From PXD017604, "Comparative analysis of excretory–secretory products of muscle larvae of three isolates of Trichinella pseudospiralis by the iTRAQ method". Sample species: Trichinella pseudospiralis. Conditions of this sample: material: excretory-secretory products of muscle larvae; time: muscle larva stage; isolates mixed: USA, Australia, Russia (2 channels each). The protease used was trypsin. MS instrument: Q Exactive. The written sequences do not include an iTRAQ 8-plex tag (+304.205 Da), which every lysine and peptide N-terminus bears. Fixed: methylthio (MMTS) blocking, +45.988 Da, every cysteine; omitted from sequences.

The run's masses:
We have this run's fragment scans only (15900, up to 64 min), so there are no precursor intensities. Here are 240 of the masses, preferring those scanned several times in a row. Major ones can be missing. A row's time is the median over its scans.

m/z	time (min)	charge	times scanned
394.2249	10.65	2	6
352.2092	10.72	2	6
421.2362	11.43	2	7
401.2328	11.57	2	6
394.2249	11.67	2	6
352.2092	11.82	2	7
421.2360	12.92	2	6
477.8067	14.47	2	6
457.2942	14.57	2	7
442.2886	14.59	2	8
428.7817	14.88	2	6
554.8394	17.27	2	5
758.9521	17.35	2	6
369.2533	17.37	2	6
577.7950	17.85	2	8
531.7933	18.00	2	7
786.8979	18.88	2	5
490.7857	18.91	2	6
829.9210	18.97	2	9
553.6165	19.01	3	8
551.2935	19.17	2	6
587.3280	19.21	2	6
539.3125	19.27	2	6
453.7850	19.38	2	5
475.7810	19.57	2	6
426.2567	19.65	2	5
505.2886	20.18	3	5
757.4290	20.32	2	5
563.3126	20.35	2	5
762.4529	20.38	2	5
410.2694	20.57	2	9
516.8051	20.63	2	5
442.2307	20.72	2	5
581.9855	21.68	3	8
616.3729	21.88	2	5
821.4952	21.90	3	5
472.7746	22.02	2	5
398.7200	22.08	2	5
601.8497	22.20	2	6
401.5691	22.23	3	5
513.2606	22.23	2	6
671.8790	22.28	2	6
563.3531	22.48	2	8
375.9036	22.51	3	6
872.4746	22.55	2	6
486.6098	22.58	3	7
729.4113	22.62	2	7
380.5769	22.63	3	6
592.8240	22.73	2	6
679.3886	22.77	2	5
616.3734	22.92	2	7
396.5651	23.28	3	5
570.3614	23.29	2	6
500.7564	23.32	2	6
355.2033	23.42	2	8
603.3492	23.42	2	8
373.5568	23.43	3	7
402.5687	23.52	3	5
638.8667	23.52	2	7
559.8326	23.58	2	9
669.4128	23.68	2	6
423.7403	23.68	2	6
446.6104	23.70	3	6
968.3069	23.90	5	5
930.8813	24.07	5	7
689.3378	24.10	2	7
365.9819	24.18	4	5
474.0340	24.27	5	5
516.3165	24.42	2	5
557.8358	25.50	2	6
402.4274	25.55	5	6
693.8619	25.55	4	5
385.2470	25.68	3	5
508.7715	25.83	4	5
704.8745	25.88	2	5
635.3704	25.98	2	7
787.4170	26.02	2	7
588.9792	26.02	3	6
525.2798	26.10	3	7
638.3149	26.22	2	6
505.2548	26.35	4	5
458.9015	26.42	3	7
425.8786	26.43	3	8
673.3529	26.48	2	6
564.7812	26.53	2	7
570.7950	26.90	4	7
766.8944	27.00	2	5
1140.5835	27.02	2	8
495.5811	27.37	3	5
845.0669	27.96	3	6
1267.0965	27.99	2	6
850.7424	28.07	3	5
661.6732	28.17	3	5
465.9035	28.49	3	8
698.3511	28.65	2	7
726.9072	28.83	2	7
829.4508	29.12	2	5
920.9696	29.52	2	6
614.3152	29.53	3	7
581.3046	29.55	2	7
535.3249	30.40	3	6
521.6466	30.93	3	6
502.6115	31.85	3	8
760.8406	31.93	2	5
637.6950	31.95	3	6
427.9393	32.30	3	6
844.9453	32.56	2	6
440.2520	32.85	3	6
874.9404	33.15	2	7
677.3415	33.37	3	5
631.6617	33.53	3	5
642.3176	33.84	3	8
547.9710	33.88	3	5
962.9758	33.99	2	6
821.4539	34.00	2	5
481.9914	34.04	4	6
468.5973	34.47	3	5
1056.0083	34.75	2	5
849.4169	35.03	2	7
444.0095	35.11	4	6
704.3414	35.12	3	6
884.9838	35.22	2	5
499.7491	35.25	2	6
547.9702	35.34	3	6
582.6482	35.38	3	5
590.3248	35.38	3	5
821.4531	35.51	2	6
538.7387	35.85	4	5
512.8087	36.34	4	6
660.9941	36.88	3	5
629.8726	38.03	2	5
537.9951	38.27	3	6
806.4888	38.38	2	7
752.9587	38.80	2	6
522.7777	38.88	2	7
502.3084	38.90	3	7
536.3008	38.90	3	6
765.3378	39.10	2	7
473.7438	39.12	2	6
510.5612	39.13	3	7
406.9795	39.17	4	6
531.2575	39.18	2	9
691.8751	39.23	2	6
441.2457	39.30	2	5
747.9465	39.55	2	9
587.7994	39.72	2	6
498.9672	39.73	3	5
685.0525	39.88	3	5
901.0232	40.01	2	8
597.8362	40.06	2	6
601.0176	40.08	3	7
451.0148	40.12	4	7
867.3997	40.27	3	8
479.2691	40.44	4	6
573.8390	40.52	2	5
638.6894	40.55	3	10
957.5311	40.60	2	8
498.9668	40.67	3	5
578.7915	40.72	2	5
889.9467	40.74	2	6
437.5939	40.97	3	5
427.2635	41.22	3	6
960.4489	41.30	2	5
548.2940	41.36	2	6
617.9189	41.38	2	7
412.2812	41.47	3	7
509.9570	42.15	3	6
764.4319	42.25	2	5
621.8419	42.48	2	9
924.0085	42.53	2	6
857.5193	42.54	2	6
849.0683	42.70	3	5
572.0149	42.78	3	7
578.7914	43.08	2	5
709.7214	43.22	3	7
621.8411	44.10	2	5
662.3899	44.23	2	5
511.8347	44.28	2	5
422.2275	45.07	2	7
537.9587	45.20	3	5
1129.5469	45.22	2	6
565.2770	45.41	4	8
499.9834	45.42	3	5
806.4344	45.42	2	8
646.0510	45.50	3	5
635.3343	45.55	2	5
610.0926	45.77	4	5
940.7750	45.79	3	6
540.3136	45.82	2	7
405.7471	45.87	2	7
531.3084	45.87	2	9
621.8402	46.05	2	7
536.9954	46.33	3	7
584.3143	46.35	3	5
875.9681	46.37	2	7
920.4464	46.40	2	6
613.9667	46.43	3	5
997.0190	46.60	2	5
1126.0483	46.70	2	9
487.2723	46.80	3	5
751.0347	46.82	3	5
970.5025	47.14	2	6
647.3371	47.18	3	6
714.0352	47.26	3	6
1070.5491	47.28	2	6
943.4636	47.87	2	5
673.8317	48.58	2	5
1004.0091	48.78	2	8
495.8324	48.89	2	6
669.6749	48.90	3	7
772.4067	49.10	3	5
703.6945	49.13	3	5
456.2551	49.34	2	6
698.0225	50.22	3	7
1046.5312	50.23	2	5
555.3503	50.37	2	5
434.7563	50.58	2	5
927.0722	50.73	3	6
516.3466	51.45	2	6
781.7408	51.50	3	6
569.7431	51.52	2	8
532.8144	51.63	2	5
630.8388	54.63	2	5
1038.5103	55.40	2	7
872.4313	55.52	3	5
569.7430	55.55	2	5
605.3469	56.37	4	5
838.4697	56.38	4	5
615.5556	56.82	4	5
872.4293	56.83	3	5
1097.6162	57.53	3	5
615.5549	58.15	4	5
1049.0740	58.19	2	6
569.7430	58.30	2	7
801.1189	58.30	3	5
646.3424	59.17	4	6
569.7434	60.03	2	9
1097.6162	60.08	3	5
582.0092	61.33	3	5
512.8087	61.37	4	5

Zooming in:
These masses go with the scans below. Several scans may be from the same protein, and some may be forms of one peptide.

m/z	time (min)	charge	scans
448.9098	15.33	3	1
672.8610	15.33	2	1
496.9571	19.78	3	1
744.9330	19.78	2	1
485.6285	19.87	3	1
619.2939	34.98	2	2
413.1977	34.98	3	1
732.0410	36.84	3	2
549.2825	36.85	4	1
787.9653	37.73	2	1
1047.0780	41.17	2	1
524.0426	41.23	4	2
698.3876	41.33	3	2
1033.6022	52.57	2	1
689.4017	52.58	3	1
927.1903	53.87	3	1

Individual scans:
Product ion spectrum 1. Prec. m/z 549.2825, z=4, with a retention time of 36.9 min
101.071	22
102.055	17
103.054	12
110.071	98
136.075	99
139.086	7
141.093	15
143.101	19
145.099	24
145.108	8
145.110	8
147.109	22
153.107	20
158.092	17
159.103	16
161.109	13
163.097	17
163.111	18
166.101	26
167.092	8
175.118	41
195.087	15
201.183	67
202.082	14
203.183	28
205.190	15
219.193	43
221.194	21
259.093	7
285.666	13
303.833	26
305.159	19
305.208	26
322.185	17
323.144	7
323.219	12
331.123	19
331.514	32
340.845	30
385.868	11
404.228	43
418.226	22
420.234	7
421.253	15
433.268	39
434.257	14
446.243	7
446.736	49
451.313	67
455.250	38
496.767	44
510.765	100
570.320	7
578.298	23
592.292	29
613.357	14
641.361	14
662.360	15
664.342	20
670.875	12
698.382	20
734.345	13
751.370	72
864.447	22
Explained peaks:
  175.118 y1
  322.185 y2
  421.253 y3
  664.342 y5
  751.370 y6
  864.447 y7
  433.268 b1
  570.320 b2
  285.666 b2(2+)
  641.361 b3
  698.382 b4
  418.226 b5(2+)
  446.736 b6(2+)
  510.765 b7(2+)
  340.845 b7(3+)
  592.292 b8(2+)
  158.092 y1-NH3
  305.159 y2-NH3
  404.228 y3-NH3
  734.345 y6-NH3
  613.357 a3
  167.092 GH-CO internal
  195.087 GH internal
  202.082 SN internal
  323.144 HGQ internal
  331.123 SNE internal
  101.071 immonium Q
  102.055 immonium E
  110.071 immonium H
  136.075 immonium Y
Sequence: QHAGHGQYFISNEVFR
Estimated confidence: 0.99
Could also be: none in contention
From: NTF2-related export protein (ran-4, A0A0V1JL47)

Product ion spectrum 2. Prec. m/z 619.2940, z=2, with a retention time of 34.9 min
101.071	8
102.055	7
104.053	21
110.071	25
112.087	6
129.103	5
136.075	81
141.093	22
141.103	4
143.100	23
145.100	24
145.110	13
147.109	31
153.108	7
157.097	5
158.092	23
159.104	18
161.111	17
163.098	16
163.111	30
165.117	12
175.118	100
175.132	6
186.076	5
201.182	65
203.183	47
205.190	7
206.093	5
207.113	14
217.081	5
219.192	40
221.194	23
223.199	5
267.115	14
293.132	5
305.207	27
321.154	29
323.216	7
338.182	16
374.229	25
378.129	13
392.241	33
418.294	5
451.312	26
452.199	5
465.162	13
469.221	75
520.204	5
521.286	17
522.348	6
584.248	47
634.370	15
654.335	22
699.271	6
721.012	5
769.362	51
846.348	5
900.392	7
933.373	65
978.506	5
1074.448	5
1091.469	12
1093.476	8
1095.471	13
Explained peaks:
  175.118 y1
  338.182 y2
  469.221 y3
  584.248 y4
  699.271 y5
  846.348 y6
  392.241 b1
  654.335 b3
  769.362 b4
  900.392 b5
  158.092 y1-NH3
  321.154 y2-NH3
  452.199 y3-NH3
  378.129 FDD internal
  104.053 immonium M
  112.087 immonium R-NH3
  136.075 immonium Y
Sequence: SFDDMYR
Estimated confidence: 0.99
Could also be: none in contention
From: Small heat shock protein (Q000T2)

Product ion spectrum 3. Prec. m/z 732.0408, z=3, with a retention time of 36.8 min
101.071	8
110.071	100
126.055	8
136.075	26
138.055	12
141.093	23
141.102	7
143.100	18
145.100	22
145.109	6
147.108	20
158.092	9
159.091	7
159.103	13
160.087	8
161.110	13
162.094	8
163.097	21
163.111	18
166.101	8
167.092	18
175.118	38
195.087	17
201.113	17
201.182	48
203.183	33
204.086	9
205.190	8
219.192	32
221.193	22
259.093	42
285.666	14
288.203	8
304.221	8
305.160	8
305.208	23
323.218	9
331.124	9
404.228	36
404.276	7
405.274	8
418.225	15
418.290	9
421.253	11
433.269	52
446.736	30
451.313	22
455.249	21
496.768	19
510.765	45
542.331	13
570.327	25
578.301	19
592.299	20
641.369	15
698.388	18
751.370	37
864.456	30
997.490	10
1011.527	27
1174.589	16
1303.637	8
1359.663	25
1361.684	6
Same neutral mass as scan 1, at another charge and at about the same time. Shared peaks include scan 1's b5(2+), b6(2+), b7(2+), b8(2+), y1, y3, y6 and y7.
Explained peaks:
  175.118 y1
  421.253 y3
  751.370 y6
  864.456 y7
  1011.527 y8
  1174.589 y9
  1359.663 y11
  433.269 b1
  570.327 b2
  285.666 b2(2+)
  641.369 b3
  698.388 b4
  418.225 b5(2+)
  446.736 b6(2+)
  510.765 b7(2+)
  592.299 b8(2+)
  158.092 y1-NH3
  305.160 y2-NH3
  404.228 y3-NH3
  405.274 a1
  542.331 a2
  167.092 GH-CO internal
  195.087 GH internal
  331.124 SNE internal
  101.071 immonium Q
  110.071 immonium H
  136.075 immonium Y
Sequence: QHAGHGQYFISNEVFR
Estimated confidence: 0.99
Could also be: none in contention
From: NTF2-related export protein (ran-4, A0A0V1JL47)

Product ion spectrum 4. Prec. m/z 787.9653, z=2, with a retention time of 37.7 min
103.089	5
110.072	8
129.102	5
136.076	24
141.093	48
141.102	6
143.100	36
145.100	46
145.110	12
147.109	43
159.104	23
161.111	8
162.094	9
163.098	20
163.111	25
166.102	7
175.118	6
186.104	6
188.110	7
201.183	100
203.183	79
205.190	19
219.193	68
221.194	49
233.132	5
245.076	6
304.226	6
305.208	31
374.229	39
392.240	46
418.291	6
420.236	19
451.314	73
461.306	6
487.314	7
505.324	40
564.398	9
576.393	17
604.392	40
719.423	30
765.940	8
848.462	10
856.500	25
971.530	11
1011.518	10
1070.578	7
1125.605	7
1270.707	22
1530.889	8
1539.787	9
Explained peaks:
  451.314 y1
  564.398 y2
  856.500 y4
  971.530 y5
  392.240 b1
  505.324 b2
  604.392 b3
  719.423 b4
  848.462 b5
  1011.518 b6
  420.236 y4-NH3(2+)
  487.314 b2-H2O
  576.393 a3
  136.076 immonium Y
  305.208 whole tag
Sequence: SLVN(deam)EYLK
Estimated confidence: 0.99
Could also be: none in contention
From: eEF-1B gamma (T4A_12464, A0A0V1E3X1)

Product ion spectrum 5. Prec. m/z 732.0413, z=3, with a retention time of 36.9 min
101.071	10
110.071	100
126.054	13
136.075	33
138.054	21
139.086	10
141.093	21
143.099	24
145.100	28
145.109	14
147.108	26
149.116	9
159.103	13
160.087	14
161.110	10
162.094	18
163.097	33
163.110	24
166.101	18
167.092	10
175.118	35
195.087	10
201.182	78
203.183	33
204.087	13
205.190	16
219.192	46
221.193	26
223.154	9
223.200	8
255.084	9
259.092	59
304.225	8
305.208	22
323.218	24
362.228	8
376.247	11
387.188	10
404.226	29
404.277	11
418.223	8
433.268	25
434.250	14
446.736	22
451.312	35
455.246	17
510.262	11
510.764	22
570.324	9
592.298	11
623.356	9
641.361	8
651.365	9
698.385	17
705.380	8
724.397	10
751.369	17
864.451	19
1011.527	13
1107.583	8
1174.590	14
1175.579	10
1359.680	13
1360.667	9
The same neutral mass as scan 1, at another charge and at about the same time. Shared peaks include that scan's b4, b5(2+), b6(2+), b7(2+), b8(2+), y1, y6 and y7.
Explained peaks:
  175.118 y1
  751.369 y6
  864.451 y7
  1011.527 y8
  1174.590 y9
  1359.680 y11
  433.268 b1
  570.324 b2
  641.361 b3
  698.385 b4
  418.223 b5(2+)
  446.736 b6(2+)
  510.764 b7(2+)
  592.298 b8(2+)
  404.226 y3-NH3
  623.356 b3-H2O
  101.071 immonium Q
  110.071 immonium H
  136.075 immonium Y
Sequence: QHAGHGQYFISNEVFR
Estimated confidence: 0.99
Could also be: none in contention
From: NTF2-related export protein (ran-4, A0A0V1JL47)

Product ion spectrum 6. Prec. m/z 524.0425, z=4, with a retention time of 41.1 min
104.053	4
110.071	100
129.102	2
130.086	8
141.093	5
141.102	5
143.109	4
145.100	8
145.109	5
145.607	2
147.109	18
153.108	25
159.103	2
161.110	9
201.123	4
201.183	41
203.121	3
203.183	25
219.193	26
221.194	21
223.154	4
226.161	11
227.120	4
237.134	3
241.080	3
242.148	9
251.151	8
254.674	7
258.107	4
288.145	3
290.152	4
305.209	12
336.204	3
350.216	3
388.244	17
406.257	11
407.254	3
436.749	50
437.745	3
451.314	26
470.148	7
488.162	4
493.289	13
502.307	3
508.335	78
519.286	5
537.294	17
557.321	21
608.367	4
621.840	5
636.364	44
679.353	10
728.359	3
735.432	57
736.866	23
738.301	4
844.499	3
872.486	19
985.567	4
Explained peaks:
  451.314 y1
  226.161 y1(2+)
  508.335 y2
  254.674 y2(2+)
  406.257 b1
  537.294 b2
  636.364 b3
  735.432 b4
  872.486 b5
  436.749 b5(2+)
  985.567 b6
  493.289 b6(2+)
  557.321 b7(2+)
  621.840 b8(2+)
  679.353 b9(2+)
  736.866 b10(2+)
  519.286 b2-H2O
  728.359 b10-NH3(2+)
  608.367 a3
  844.499 a5
  237.134 VH internal
  242.148 IQ internal
  258.107 QE internal
  350.216 VHI internal
  488.162 QEDD internal
  104.053 immonium M
  110.071 immonium H
  305.209 whole tag
Sequence: TMVVHIQEDDLGK
Estimated confidence: 0.99
Could also be: none in contention
From: Superoxide dismutase [Cu-Zn] (sod1, A0A0V1G1Y9)

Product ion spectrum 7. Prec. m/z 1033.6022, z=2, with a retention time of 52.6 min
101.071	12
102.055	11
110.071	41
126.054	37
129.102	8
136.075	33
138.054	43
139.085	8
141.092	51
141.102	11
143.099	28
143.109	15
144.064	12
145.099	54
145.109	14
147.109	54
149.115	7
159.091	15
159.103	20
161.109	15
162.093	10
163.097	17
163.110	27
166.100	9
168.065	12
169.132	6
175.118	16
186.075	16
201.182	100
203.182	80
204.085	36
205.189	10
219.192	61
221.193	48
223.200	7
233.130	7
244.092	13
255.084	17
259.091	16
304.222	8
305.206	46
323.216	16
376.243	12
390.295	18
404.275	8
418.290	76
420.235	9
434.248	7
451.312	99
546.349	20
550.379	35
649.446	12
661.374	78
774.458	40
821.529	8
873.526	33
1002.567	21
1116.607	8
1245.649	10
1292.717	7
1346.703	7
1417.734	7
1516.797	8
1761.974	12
Explained peaks:
  451.312 y1
  550.379 y2
  649.446 y3
  821.529 y5
  1292.717 y9
  418.290 b1
  546.349 b2
  661.374 b3
  774.458 b4
  873.526 b5
  1002.567 b6
  1116.607 b7
  1245.649 b8
  1346.703 b9
  1417.734 b10
  1516.797 b11
  390.295 a1
  101.071 immonium Q
  102.055 immonium E
Sequence: IQDIVENETAVVK
Estimated confidence: 0.99
Could also be: none in contention
From: N-terminal kinase-like protein (SCYL1, A0A0V1FIT8)

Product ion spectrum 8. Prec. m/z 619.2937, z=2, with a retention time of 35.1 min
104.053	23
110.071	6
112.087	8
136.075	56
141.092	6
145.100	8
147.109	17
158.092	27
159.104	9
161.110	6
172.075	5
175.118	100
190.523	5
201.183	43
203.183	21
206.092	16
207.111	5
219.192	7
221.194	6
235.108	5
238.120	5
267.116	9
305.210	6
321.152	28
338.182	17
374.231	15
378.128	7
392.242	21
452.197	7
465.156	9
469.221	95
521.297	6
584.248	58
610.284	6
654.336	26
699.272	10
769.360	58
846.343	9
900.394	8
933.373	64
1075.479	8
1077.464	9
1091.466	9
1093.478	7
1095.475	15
The same precursor as scan 2 and at about the same time. The peaks in common include scan 2's b4, b5, y1, y2, y3, y4, y5 and y6.
Explained peaks:
  175.118 y1
  338.182 y2
  469.221 y3
  584.248 y4
  699.272 y5
  846.343 y6
  392.242 b1
  654.336 b3
  769.360 b4
  900.394 b5
  158.092 y1-NH3
  321.152 y2-NH3
  452.197 y3-NH3
  521.297 b2-H2O
  610.284 precursor-H2O(2+)
  378.128 FDD internal
  104.053 immonium M
  112.087 immonium R-NH3
  136.075 immonium Y
  305.210 whole tag
Sequence: SFDDMYR
Estimated confidence: 0.99
Could also be: none in contention
From: Small heat shock protein (Q000T2)

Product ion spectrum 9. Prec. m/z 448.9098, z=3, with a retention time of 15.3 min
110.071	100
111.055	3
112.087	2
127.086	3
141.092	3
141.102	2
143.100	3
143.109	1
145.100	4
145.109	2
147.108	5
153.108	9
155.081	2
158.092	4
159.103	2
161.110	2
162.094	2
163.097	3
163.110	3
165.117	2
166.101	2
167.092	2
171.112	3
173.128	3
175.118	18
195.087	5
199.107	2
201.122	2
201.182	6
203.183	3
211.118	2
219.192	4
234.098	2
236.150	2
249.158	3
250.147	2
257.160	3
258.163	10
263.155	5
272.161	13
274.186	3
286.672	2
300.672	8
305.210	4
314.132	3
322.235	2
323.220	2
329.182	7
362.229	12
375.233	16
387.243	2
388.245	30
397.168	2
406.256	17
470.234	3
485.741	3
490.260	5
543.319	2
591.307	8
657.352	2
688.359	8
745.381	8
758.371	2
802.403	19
Explained peaks:
  175.118 y1
  274.186 y2
  375.233 y3
  490.260 y4
  591.307 y5
  688.359 y6
  745.381 y7
  802.403 y8
  470.234 y9(2+)
  406.256 b1
  543.319 b2
  272.161 b2(2+)
  300.672 b3(2+)
  657.352 b4
  329.182 b4(2+)
  485.741 b7(2+)
  158.092 y1-NH3
  257.160 y2-NH3
  263.155 b2-H2O(2+)
  127.086 GP-CO internal
  155.081 GP internal
  167.092 HG-CO internal
  171.112 PT-CO internal
  173.128 TV-CO internal
  195.087 HG internal
  199.107 PT internal
  201.122 TV internal
  314.132 PTD internal
  110.071 immonium H
  112.087 immonium R-NH3
  305.210 whole tag
Sequence: THGGPTDTVR
Estimated confidence: 0.99
Could also be: none in contention
From: Superoxide dismutase [Cu-Zn] (sod1, A0A0V1G1Y9)

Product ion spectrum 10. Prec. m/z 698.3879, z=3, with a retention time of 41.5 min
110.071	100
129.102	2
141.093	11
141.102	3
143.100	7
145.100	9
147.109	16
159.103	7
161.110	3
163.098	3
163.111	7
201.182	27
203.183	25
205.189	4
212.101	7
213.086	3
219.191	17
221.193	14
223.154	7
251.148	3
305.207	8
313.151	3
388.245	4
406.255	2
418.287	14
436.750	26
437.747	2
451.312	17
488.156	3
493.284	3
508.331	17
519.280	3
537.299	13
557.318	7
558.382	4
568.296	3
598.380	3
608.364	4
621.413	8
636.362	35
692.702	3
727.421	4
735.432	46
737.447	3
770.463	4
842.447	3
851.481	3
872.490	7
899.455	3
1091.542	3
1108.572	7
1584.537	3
Same neutral mass as scan 6, in a different charge state and at about the same time. Recurring here: scan 6's b3, b4, b5, b5(2+), b6(2+), b7(2+), y1 and y2.
Explained peaks:
  451.312 y1
  508.331 y2
  621.413 y3
  851.481 y5
  1108.572 y7
  406.255 b1
  537.299 b2
  636.362 b3
  735.432 b4
  872.490 b5
  436.750 b5(2+)
  493.284 b6(2+)
  557.318 b7(2+)
  1091.542 y7-NH3
  519.280 b2-H2O
  608.364 a3
  692.702 precursor-NH3(3+)
  223.154 HI-CO internal
  251.148 HI internal
  488.156 QEDD internal
  110.071 immonium H
Sequence: TMVVHIQEDDLGK
Estimated confidence: 0.99
Could also be: none in contention
From: Superoxide dismutase [Cu-Zn] (sod1, A0A0V1G1Y9)

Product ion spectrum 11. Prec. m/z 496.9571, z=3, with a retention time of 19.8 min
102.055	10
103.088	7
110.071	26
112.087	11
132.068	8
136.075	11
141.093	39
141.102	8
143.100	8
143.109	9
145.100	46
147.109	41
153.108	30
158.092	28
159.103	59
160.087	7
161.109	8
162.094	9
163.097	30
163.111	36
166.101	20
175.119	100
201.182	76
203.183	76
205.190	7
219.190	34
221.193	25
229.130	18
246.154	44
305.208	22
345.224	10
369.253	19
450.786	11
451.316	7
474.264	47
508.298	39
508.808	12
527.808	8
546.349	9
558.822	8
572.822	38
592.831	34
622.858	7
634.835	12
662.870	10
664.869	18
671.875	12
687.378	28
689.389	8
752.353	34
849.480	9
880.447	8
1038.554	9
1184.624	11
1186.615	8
Explained peaks:
  175.119 y1
  246.154 y2
  345.224 y3
  474.264 y4
  752.353 y6
  369.253 b1(2+)
  450.786 b2(2+)
  508.298 b3(2+)
  572.822 b4(2+)
  158.092 y1-NH3
  229.130 y2-NH3
  102.055 immonium E
  112.087 immonium R-NH3
  136.075 immonium Y
Sequence: KYDEVAR
Estimated confidence: 0.99
Could also be: none in contention
From: Tropomyosin (Q8WR63)

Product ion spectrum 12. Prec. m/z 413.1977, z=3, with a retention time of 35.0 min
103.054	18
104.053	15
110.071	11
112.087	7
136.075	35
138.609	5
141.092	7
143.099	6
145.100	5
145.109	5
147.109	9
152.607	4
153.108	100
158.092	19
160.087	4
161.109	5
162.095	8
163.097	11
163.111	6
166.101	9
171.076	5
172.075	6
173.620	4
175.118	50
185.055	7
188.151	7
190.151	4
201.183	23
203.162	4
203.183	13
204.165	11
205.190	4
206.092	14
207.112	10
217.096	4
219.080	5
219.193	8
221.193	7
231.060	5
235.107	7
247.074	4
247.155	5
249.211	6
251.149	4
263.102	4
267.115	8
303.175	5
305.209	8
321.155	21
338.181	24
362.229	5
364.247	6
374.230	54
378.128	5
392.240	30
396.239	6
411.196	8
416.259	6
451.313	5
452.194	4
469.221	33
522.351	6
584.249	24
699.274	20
The same neutral mass as scan 8, in a different charge state and at about the same time. Shared peaks include that scan's b1, y1, y2, y3, y4 and y5.
Explained peaks:
  175.118 y1
  338.181 y2
  469.221 y3
  584.249 y4
  699.274 y5
  392.240 b1
  158.092 y1-NH3
  321.155 y2-NH3
  452.194 y3-NH3
  364.247 a1
  378.128 FDD internal
  104.053 immonium M
  112.087 immonium R-NH3
  136.075 immonium Y
  305.209 whole tag
Sequence: SFDDMYR
Estimated confidence: 0.99
Could also be: none in contention
From: Small heat shock protein (Q000T2)

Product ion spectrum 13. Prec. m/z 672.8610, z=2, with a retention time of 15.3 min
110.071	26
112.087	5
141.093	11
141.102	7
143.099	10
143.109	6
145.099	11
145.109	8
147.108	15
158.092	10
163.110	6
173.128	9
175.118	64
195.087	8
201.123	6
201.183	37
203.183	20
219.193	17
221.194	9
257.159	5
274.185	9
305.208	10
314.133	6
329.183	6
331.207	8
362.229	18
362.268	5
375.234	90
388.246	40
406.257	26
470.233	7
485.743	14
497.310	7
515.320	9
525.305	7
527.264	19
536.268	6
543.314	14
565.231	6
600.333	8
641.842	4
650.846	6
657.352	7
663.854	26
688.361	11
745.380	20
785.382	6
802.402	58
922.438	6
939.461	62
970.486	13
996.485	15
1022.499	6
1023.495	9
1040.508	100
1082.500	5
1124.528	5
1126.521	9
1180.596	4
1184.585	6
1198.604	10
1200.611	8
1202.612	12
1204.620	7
Same neutral mass as scan 9, in a different charge state and at about the same time. Recurring here: that scan's b7(2+), y1, y2, y3, y6, y7, y8 and y9(2+).
Explained peaks:
  175.118 y1
  274.185 y2
  375.234 y3
  688.361 y6
  745.380 y7
  802.402 y8
  939.461 y9
  470.233 y9(2+)
  406.257 b1
  543.314 b2
  600.333 b3
  657.352 b4
  970.486 b7
  485.743 b7(2+)
  536.268 b8(2+)
  158.092 y1-NH3
  257.159 y2-NH3
  785.382 y8-NH3
  922.438 y9-NH3
  525.305 b2-H2O
  527.264 b8-H2O(2+)
  515.320 a2
  663.854 precursor-H2O(2+)
  173.128 TV-CO internal
  195.087 HG internal
  201.123 TV internal
  314.133 PTD internal
  110.071 immonium H
  112.087 immonium R-NH3
  305.208 whole tag
Sequence: THGGPTDTVR
Estimated confidence: 0.99
Could also be: none in contention
From: Superoxide dismutase [Cu-Zn] (sod1, A0A0V1G1Y9)

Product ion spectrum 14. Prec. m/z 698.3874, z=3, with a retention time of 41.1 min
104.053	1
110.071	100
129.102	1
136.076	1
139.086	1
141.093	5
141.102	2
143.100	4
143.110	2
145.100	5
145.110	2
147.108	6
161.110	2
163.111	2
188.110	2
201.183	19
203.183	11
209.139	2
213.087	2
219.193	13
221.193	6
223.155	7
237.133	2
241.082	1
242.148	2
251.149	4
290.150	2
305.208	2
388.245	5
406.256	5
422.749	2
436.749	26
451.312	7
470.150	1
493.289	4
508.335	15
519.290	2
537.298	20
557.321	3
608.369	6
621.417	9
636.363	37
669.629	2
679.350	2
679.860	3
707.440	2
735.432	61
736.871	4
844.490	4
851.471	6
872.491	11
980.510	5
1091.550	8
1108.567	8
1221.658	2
Same neutral mass as scan 6, in a different charge state and at about the same time. Shared peaks include that scan's b5, b5(2+), b6(2+), b7(2+), b9(2+), b10(2+), y1 and y2.
Explained peaks:
  451.312 y1
  508.335 y2
  621.417 y3
  851.471 y5
  980.510 y6
  1108.567 y7
  1221.658 y8
  679.860 y9(2+)
  406.256 b1
  537.298 b2
  636.363 b3
  735.432 b4
  872.491 b5
  436.749 b5(2+)
  493.289 b6(2+)
  557.321 b7(2+)
  679.350 b9(2+)
  736.871 b10(2+)
  1091.550 y7-NH3
  519.290 b2-H2O
  608.369 a3
  707.440 a4
  844.490 a5
  209.139 VH-CO internal
  223.155 HI-CO internal
  237.133 VH internal
  242.148 IQ internal
  251.149 HI internal
  104.053 immonium M
  110.071 immonium H
  305.208 whole tag
Sequence: TMVVHIQEDDLGK
Estimated confidence: 0.99
Could also be: none in contention
From: Superoxide dismutase [Cu-Zn] (sod1, A0A0V1G1Y9)

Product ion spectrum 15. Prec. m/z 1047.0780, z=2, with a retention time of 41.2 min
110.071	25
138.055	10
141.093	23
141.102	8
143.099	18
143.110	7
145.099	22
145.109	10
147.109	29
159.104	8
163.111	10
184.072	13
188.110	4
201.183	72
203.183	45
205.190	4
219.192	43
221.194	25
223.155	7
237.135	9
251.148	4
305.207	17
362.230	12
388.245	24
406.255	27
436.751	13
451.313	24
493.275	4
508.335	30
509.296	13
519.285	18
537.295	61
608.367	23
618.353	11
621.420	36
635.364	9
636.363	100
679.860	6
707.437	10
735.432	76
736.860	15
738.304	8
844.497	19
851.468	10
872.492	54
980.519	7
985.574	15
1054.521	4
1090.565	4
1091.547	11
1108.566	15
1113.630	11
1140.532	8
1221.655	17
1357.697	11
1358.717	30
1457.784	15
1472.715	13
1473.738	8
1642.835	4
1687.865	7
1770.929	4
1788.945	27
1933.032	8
The same neutral mass as scan 10, in a different charge state and at about the same time. The peaks in common include that scan's b3, b4, b5, y1, y2, y3, y5 and y7.
Explained peaks:
  451.313 y1
  508.335 y2
  621.420 y3
  851.468 y5
  980.519 y6
  1108.566 y7
  1221.655 y8
  1358.717 y9
  679.860 y9(2+)
  1457.784 y10
  1687.865 y12
  406.255 b1
  537.295 b2
  636.363 b3
  735.432 b4
  872.492 b5
  985.574 b6
  1113.630 b7
  1357.697 b9
  1472.715 b10
  736.860 b10(2+)
  1642.835 b12
  1090.565 y7-H2O
  1091.547 y7-NH3
  519.285 b2-H2O
  618.353 b3-H2O
  509.296 a2
  608.367 a3
  707.437 a4
  844.497 a5
  223.155 HI-CO internal
  237.135 VH internal
  251.148 HI internal
  110.071 immonium H
  305.207 whole tag
Sequence: TMVVHIQEDDLGK
Estimated confidence: 0.99
Could also be: none in contention
From: Superoxide dismutase [Cu-Zn] (sod1, A0A0V1G1Y9)

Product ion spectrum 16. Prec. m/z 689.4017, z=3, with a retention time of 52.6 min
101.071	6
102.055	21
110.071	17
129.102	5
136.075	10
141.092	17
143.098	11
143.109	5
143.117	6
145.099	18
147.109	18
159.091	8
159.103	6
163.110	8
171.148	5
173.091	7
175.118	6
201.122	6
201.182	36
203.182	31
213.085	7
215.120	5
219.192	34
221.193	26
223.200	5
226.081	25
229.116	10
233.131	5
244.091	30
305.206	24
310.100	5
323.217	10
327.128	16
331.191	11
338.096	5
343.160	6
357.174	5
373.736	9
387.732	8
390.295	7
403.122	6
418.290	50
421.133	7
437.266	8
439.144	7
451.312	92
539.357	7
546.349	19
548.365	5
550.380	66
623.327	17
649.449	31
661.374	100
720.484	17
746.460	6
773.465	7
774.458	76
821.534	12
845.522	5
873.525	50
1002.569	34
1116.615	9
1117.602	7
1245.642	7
The same neutral mass as scan 7, in a different charge state and at about the same time. Recurring here: that scan's b5, b6, b7, b8, y1, y2, y3 and y5.
Explained peaks:
  451.312 y1
  550.380 y2
  649.449 y3
  720.484 y4
  821.534 y5
  418.290 b1
  546.349 b2
  661.374 b3
  774.458 b4
  873.525 b5
  1002.569 b6
  1116.615 b7
  1245.642 b8
  390.295 a1
  746.460 a4
  173.091 TA internal
  201.122 DI-CO internal
  229.116 DI internal
  244.091 QD internal
  343.160 VEN internal
  357.174 QDI internal
  101.071 immonium Q
  102.055 immonium E
Sequence: IQDIVENETAVVK
Estimated confidence: 0.99
Could also be: none in contention
From: N-terminal kinase-like protein (SCYL1, A0A0V1FIT8)

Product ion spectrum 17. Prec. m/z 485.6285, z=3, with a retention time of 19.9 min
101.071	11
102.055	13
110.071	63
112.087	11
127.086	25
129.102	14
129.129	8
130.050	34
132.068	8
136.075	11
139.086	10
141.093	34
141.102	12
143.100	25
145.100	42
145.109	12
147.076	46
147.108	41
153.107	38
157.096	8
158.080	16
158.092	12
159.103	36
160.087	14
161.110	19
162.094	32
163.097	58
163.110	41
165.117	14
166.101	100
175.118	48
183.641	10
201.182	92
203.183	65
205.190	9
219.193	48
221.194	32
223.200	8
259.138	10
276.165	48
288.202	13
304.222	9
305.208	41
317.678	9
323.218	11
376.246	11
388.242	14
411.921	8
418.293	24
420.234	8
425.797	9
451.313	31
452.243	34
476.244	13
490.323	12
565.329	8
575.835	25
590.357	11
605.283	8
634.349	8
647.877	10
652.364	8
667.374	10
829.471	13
Explained peaks:
  175.118 y1
  276.165 y2
  476.244 y4
  605.283 y5
  418.293 b1
  425.797 b2(2+)
  490.323 b3(2+)
  590.357 b5(2+)
  158.092 y1-NH3
  259.138 y2-NH3
  102.055 immonium E
  112.087 immonium R-NH3
  305.208 whole tag
Sequence: LKEAETR
Estimated confidence: 0.90
Could also be: none in contention
From: Tropomyosin (Q8WR63)

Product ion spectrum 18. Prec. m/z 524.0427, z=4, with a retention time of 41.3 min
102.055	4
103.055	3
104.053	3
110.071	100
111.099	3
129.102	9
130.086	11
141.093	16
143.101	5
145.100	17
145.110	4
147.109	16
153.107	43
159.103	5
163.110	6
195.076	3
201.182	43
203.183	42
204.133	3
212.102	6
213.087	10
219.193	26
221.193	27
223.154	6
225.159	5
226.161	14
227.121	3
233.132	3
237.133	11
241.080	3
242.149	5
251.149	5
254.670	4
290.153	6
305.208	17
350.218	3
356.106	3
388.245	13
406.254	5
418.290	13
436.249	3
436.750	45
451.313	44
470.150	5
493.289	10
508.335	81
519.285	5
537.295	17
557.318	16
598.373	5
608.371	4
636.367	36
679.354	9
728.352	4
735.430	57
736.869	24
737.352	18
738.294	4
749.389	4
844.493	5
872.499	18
The same neutral mass as scan 10, at another charge and at about the same time. Shared peaks include that scan's b3, b4, b5, b5(2+), b6(2+), b7(2+), y1 and y2.
Explained peaks:
  451.313 y1
  226.161 y1(2+)
  508.335 y2
  254.670 y2(2+)
  406.254 b1
  537.295 b2
  636.367 b3
  735.430 b4
  872.499 b5
  436.750 b5(2+)
  493.289 b6(2+)
  557.318 b7(2+)
  679.354 b9(2+)
  736.869 b10(2+)
  519.285 b2-H2O
  728.352 b10-NH3(2+)
  608.371 a3
  844.493 a5
  223.154 HI-CO internal
  237.133 VH internal
  242.149 IQ internal
  251.149 HI internal
  350.218 VHI internal
  102.055 immonium E
  104.053 immonium M
  110.071 immonium H
  305.208 whole tag
Sequence: TMVVHIQEDDLGK
Estimated confidence: 0.99
Could also be: none in contention
From: Superoxide dismutase [Cu-Zn] (sod1, A0A0V1G1Y9)

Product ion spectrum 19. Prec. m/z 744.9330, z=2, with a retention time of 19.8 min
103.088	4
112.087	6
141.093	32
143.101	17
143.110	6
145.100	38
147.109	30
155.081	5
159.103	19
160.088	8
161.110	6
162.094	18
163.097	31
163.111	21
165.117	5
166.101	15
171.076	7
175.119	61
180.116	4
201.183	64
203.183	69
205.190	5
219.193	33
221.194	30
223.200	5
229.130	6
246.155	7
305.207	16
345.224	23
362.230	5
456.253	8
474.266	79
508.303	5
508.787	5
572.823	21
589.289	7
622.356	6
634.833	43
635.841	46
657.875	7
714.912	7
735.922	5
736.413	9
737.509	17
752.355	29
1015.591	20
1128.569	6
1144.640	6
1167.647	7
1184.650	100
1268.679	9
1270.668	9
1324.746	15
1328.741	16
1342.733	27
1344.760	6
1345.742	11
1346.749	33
Same neutral mass as scan 11, in a different charge state and at about the same time. The peaks in common include that scan's b4(2+), y1, y2, y3, y4 and y6.
Explained peaks:
  175.119 y1
  246.155 y2
  345.224 y3
  474.266 y4
  589.289 y5
  752.355 y6
  737.509 b1
  1015.591 b3
  1144.640 b4
  572.823 b4(2+)
  622.356 b5(2+)
  657.875 b6(2+)
  229.130 y2-NH3
  456.253 y4-H2O
  735.922 precursor-H2O(2+)
  736.413 precursor-NH3(2+)
  112.087 immonium R-NH3
Sequence: KYDEVAR
Estimated confidence: 0.99
Could also be: none in contention
From: Tropomyosin (Q8WR63)

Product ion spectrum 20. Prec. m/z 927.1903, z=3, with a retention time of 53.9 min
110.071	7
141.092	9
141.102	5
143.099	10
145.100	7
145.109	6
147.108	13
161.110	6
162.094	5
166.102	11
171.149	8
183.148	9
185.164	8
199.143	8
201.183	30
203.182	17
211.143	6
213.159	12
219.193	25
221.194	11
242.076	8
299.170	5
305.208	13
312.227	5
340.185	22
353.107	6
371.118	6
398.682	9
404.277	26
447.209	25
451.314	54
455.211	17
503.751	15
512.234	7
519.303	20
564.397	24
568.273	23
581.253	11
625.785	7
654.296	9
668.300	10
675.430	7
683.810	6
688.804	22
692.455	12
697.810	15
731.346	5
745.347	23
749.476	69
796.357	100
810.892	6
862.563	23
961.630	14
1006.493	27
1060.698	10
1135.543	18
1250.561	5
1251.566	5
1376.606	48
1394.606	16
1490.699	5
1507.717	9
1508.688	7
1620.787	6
Explained peaks:
  451.314 y1
  564.397 y2
  692.455 y3
  749.476 y4
  862.563 y5
  961.630 y6
  1060.698 y7
  404.277 b1
  519.303 b2
  668.300 b3
  796.357 b4
  1006.493 b6
  1135.543 b7
  1250.561 b8
  1394.606 b10
  1507.717 b11
  1620.787 b12
  675.430 y3-NH3
  1376.606 b10-H2O
  171.149 VV-CO internal
  183.148 PL-CO internal
  185.164 LV-CO internal
  199.143 VV internal
  211.143 PL internal
  213.159 LV internal
  299.170 LGQ internal
  312.227 LVV internal
  340.185 PLE internal
  455.211 PLED internal
  512.234 PLEDG internal
  305.208 whole tag
  1251.566 b8+i
Sequence: VDCQPLEDGSILVVVLGQLK
Estimated confidence: 0.99
Could also be: none in contention
From: NTF2-related export protein (ran-4, A0A0V1JL47)

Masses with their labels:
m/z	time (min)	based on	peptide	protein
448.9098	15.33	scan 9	THGGPTDTVR	sod1
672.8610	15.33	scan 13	THGGPTDTVR	sod1
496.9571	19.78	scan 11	KYDEVAR	Tropomyosin (Q8WR63)
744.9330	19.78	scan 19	KYDEVAR	Tropomyosin (Q8WR63)
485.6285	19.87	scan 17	LKEAETR	Tropomyosin (Q8WR63)
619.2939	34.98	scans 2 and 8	SFDDMYR	Small heat shock protein (Q000T2)
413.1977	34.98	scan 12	SFDDMYR	Small heat shock protein (Q000T2)
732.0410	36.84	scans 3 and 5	QHAGHGQYFISNEVFR	ran-4
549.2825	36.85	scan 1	QHAGHGQYFISNEVFR	ran-4
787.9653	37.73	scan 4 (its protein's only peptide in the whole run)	SLVN(deam)EYLK	eEF-1B gamma (A0A0V1E3X1) (rests on one peptide)
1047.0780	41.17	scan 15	TMVVHIQEDDLGK	sod1
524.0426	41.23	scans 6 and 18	TMVVHIQEDDLGK	sod1
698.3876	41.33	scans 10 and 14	TMVVHIQEDDLGK	sod1
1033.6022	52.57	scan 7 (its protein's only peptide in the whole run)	IQDIVENETAVVK	SCYL1 (rests on one peptide)
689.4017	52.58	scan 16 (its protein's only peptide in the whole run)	IQDIVENETAVVK	SCYL1 (rests on one peptide)
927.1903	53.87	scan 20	VDCQPLEDGSILVVVLGQLK	ran-4

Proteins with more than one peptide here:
- Scans 1, 3, 5 and 20: 2 peptides of NTF2-related export protein (ran-4, A0A0V1JL47). These scans cover residues 77-96 and 113-128 of its 134 residues.
- Scans 6, 9, 10, 13, 14, 15 and 18: 2 peptides of Superoxide dismutase [Cu-Zn] (sod1, A0A0V1G1Y9). These scans cover residues 70-79 and 116-128 of its 156 residues.
- Scans 11, 17 and 19: 2 peptides of Tropomyosin (Q8WR63). These scans cover residues 161-167 and 232-238 of its 284 residues.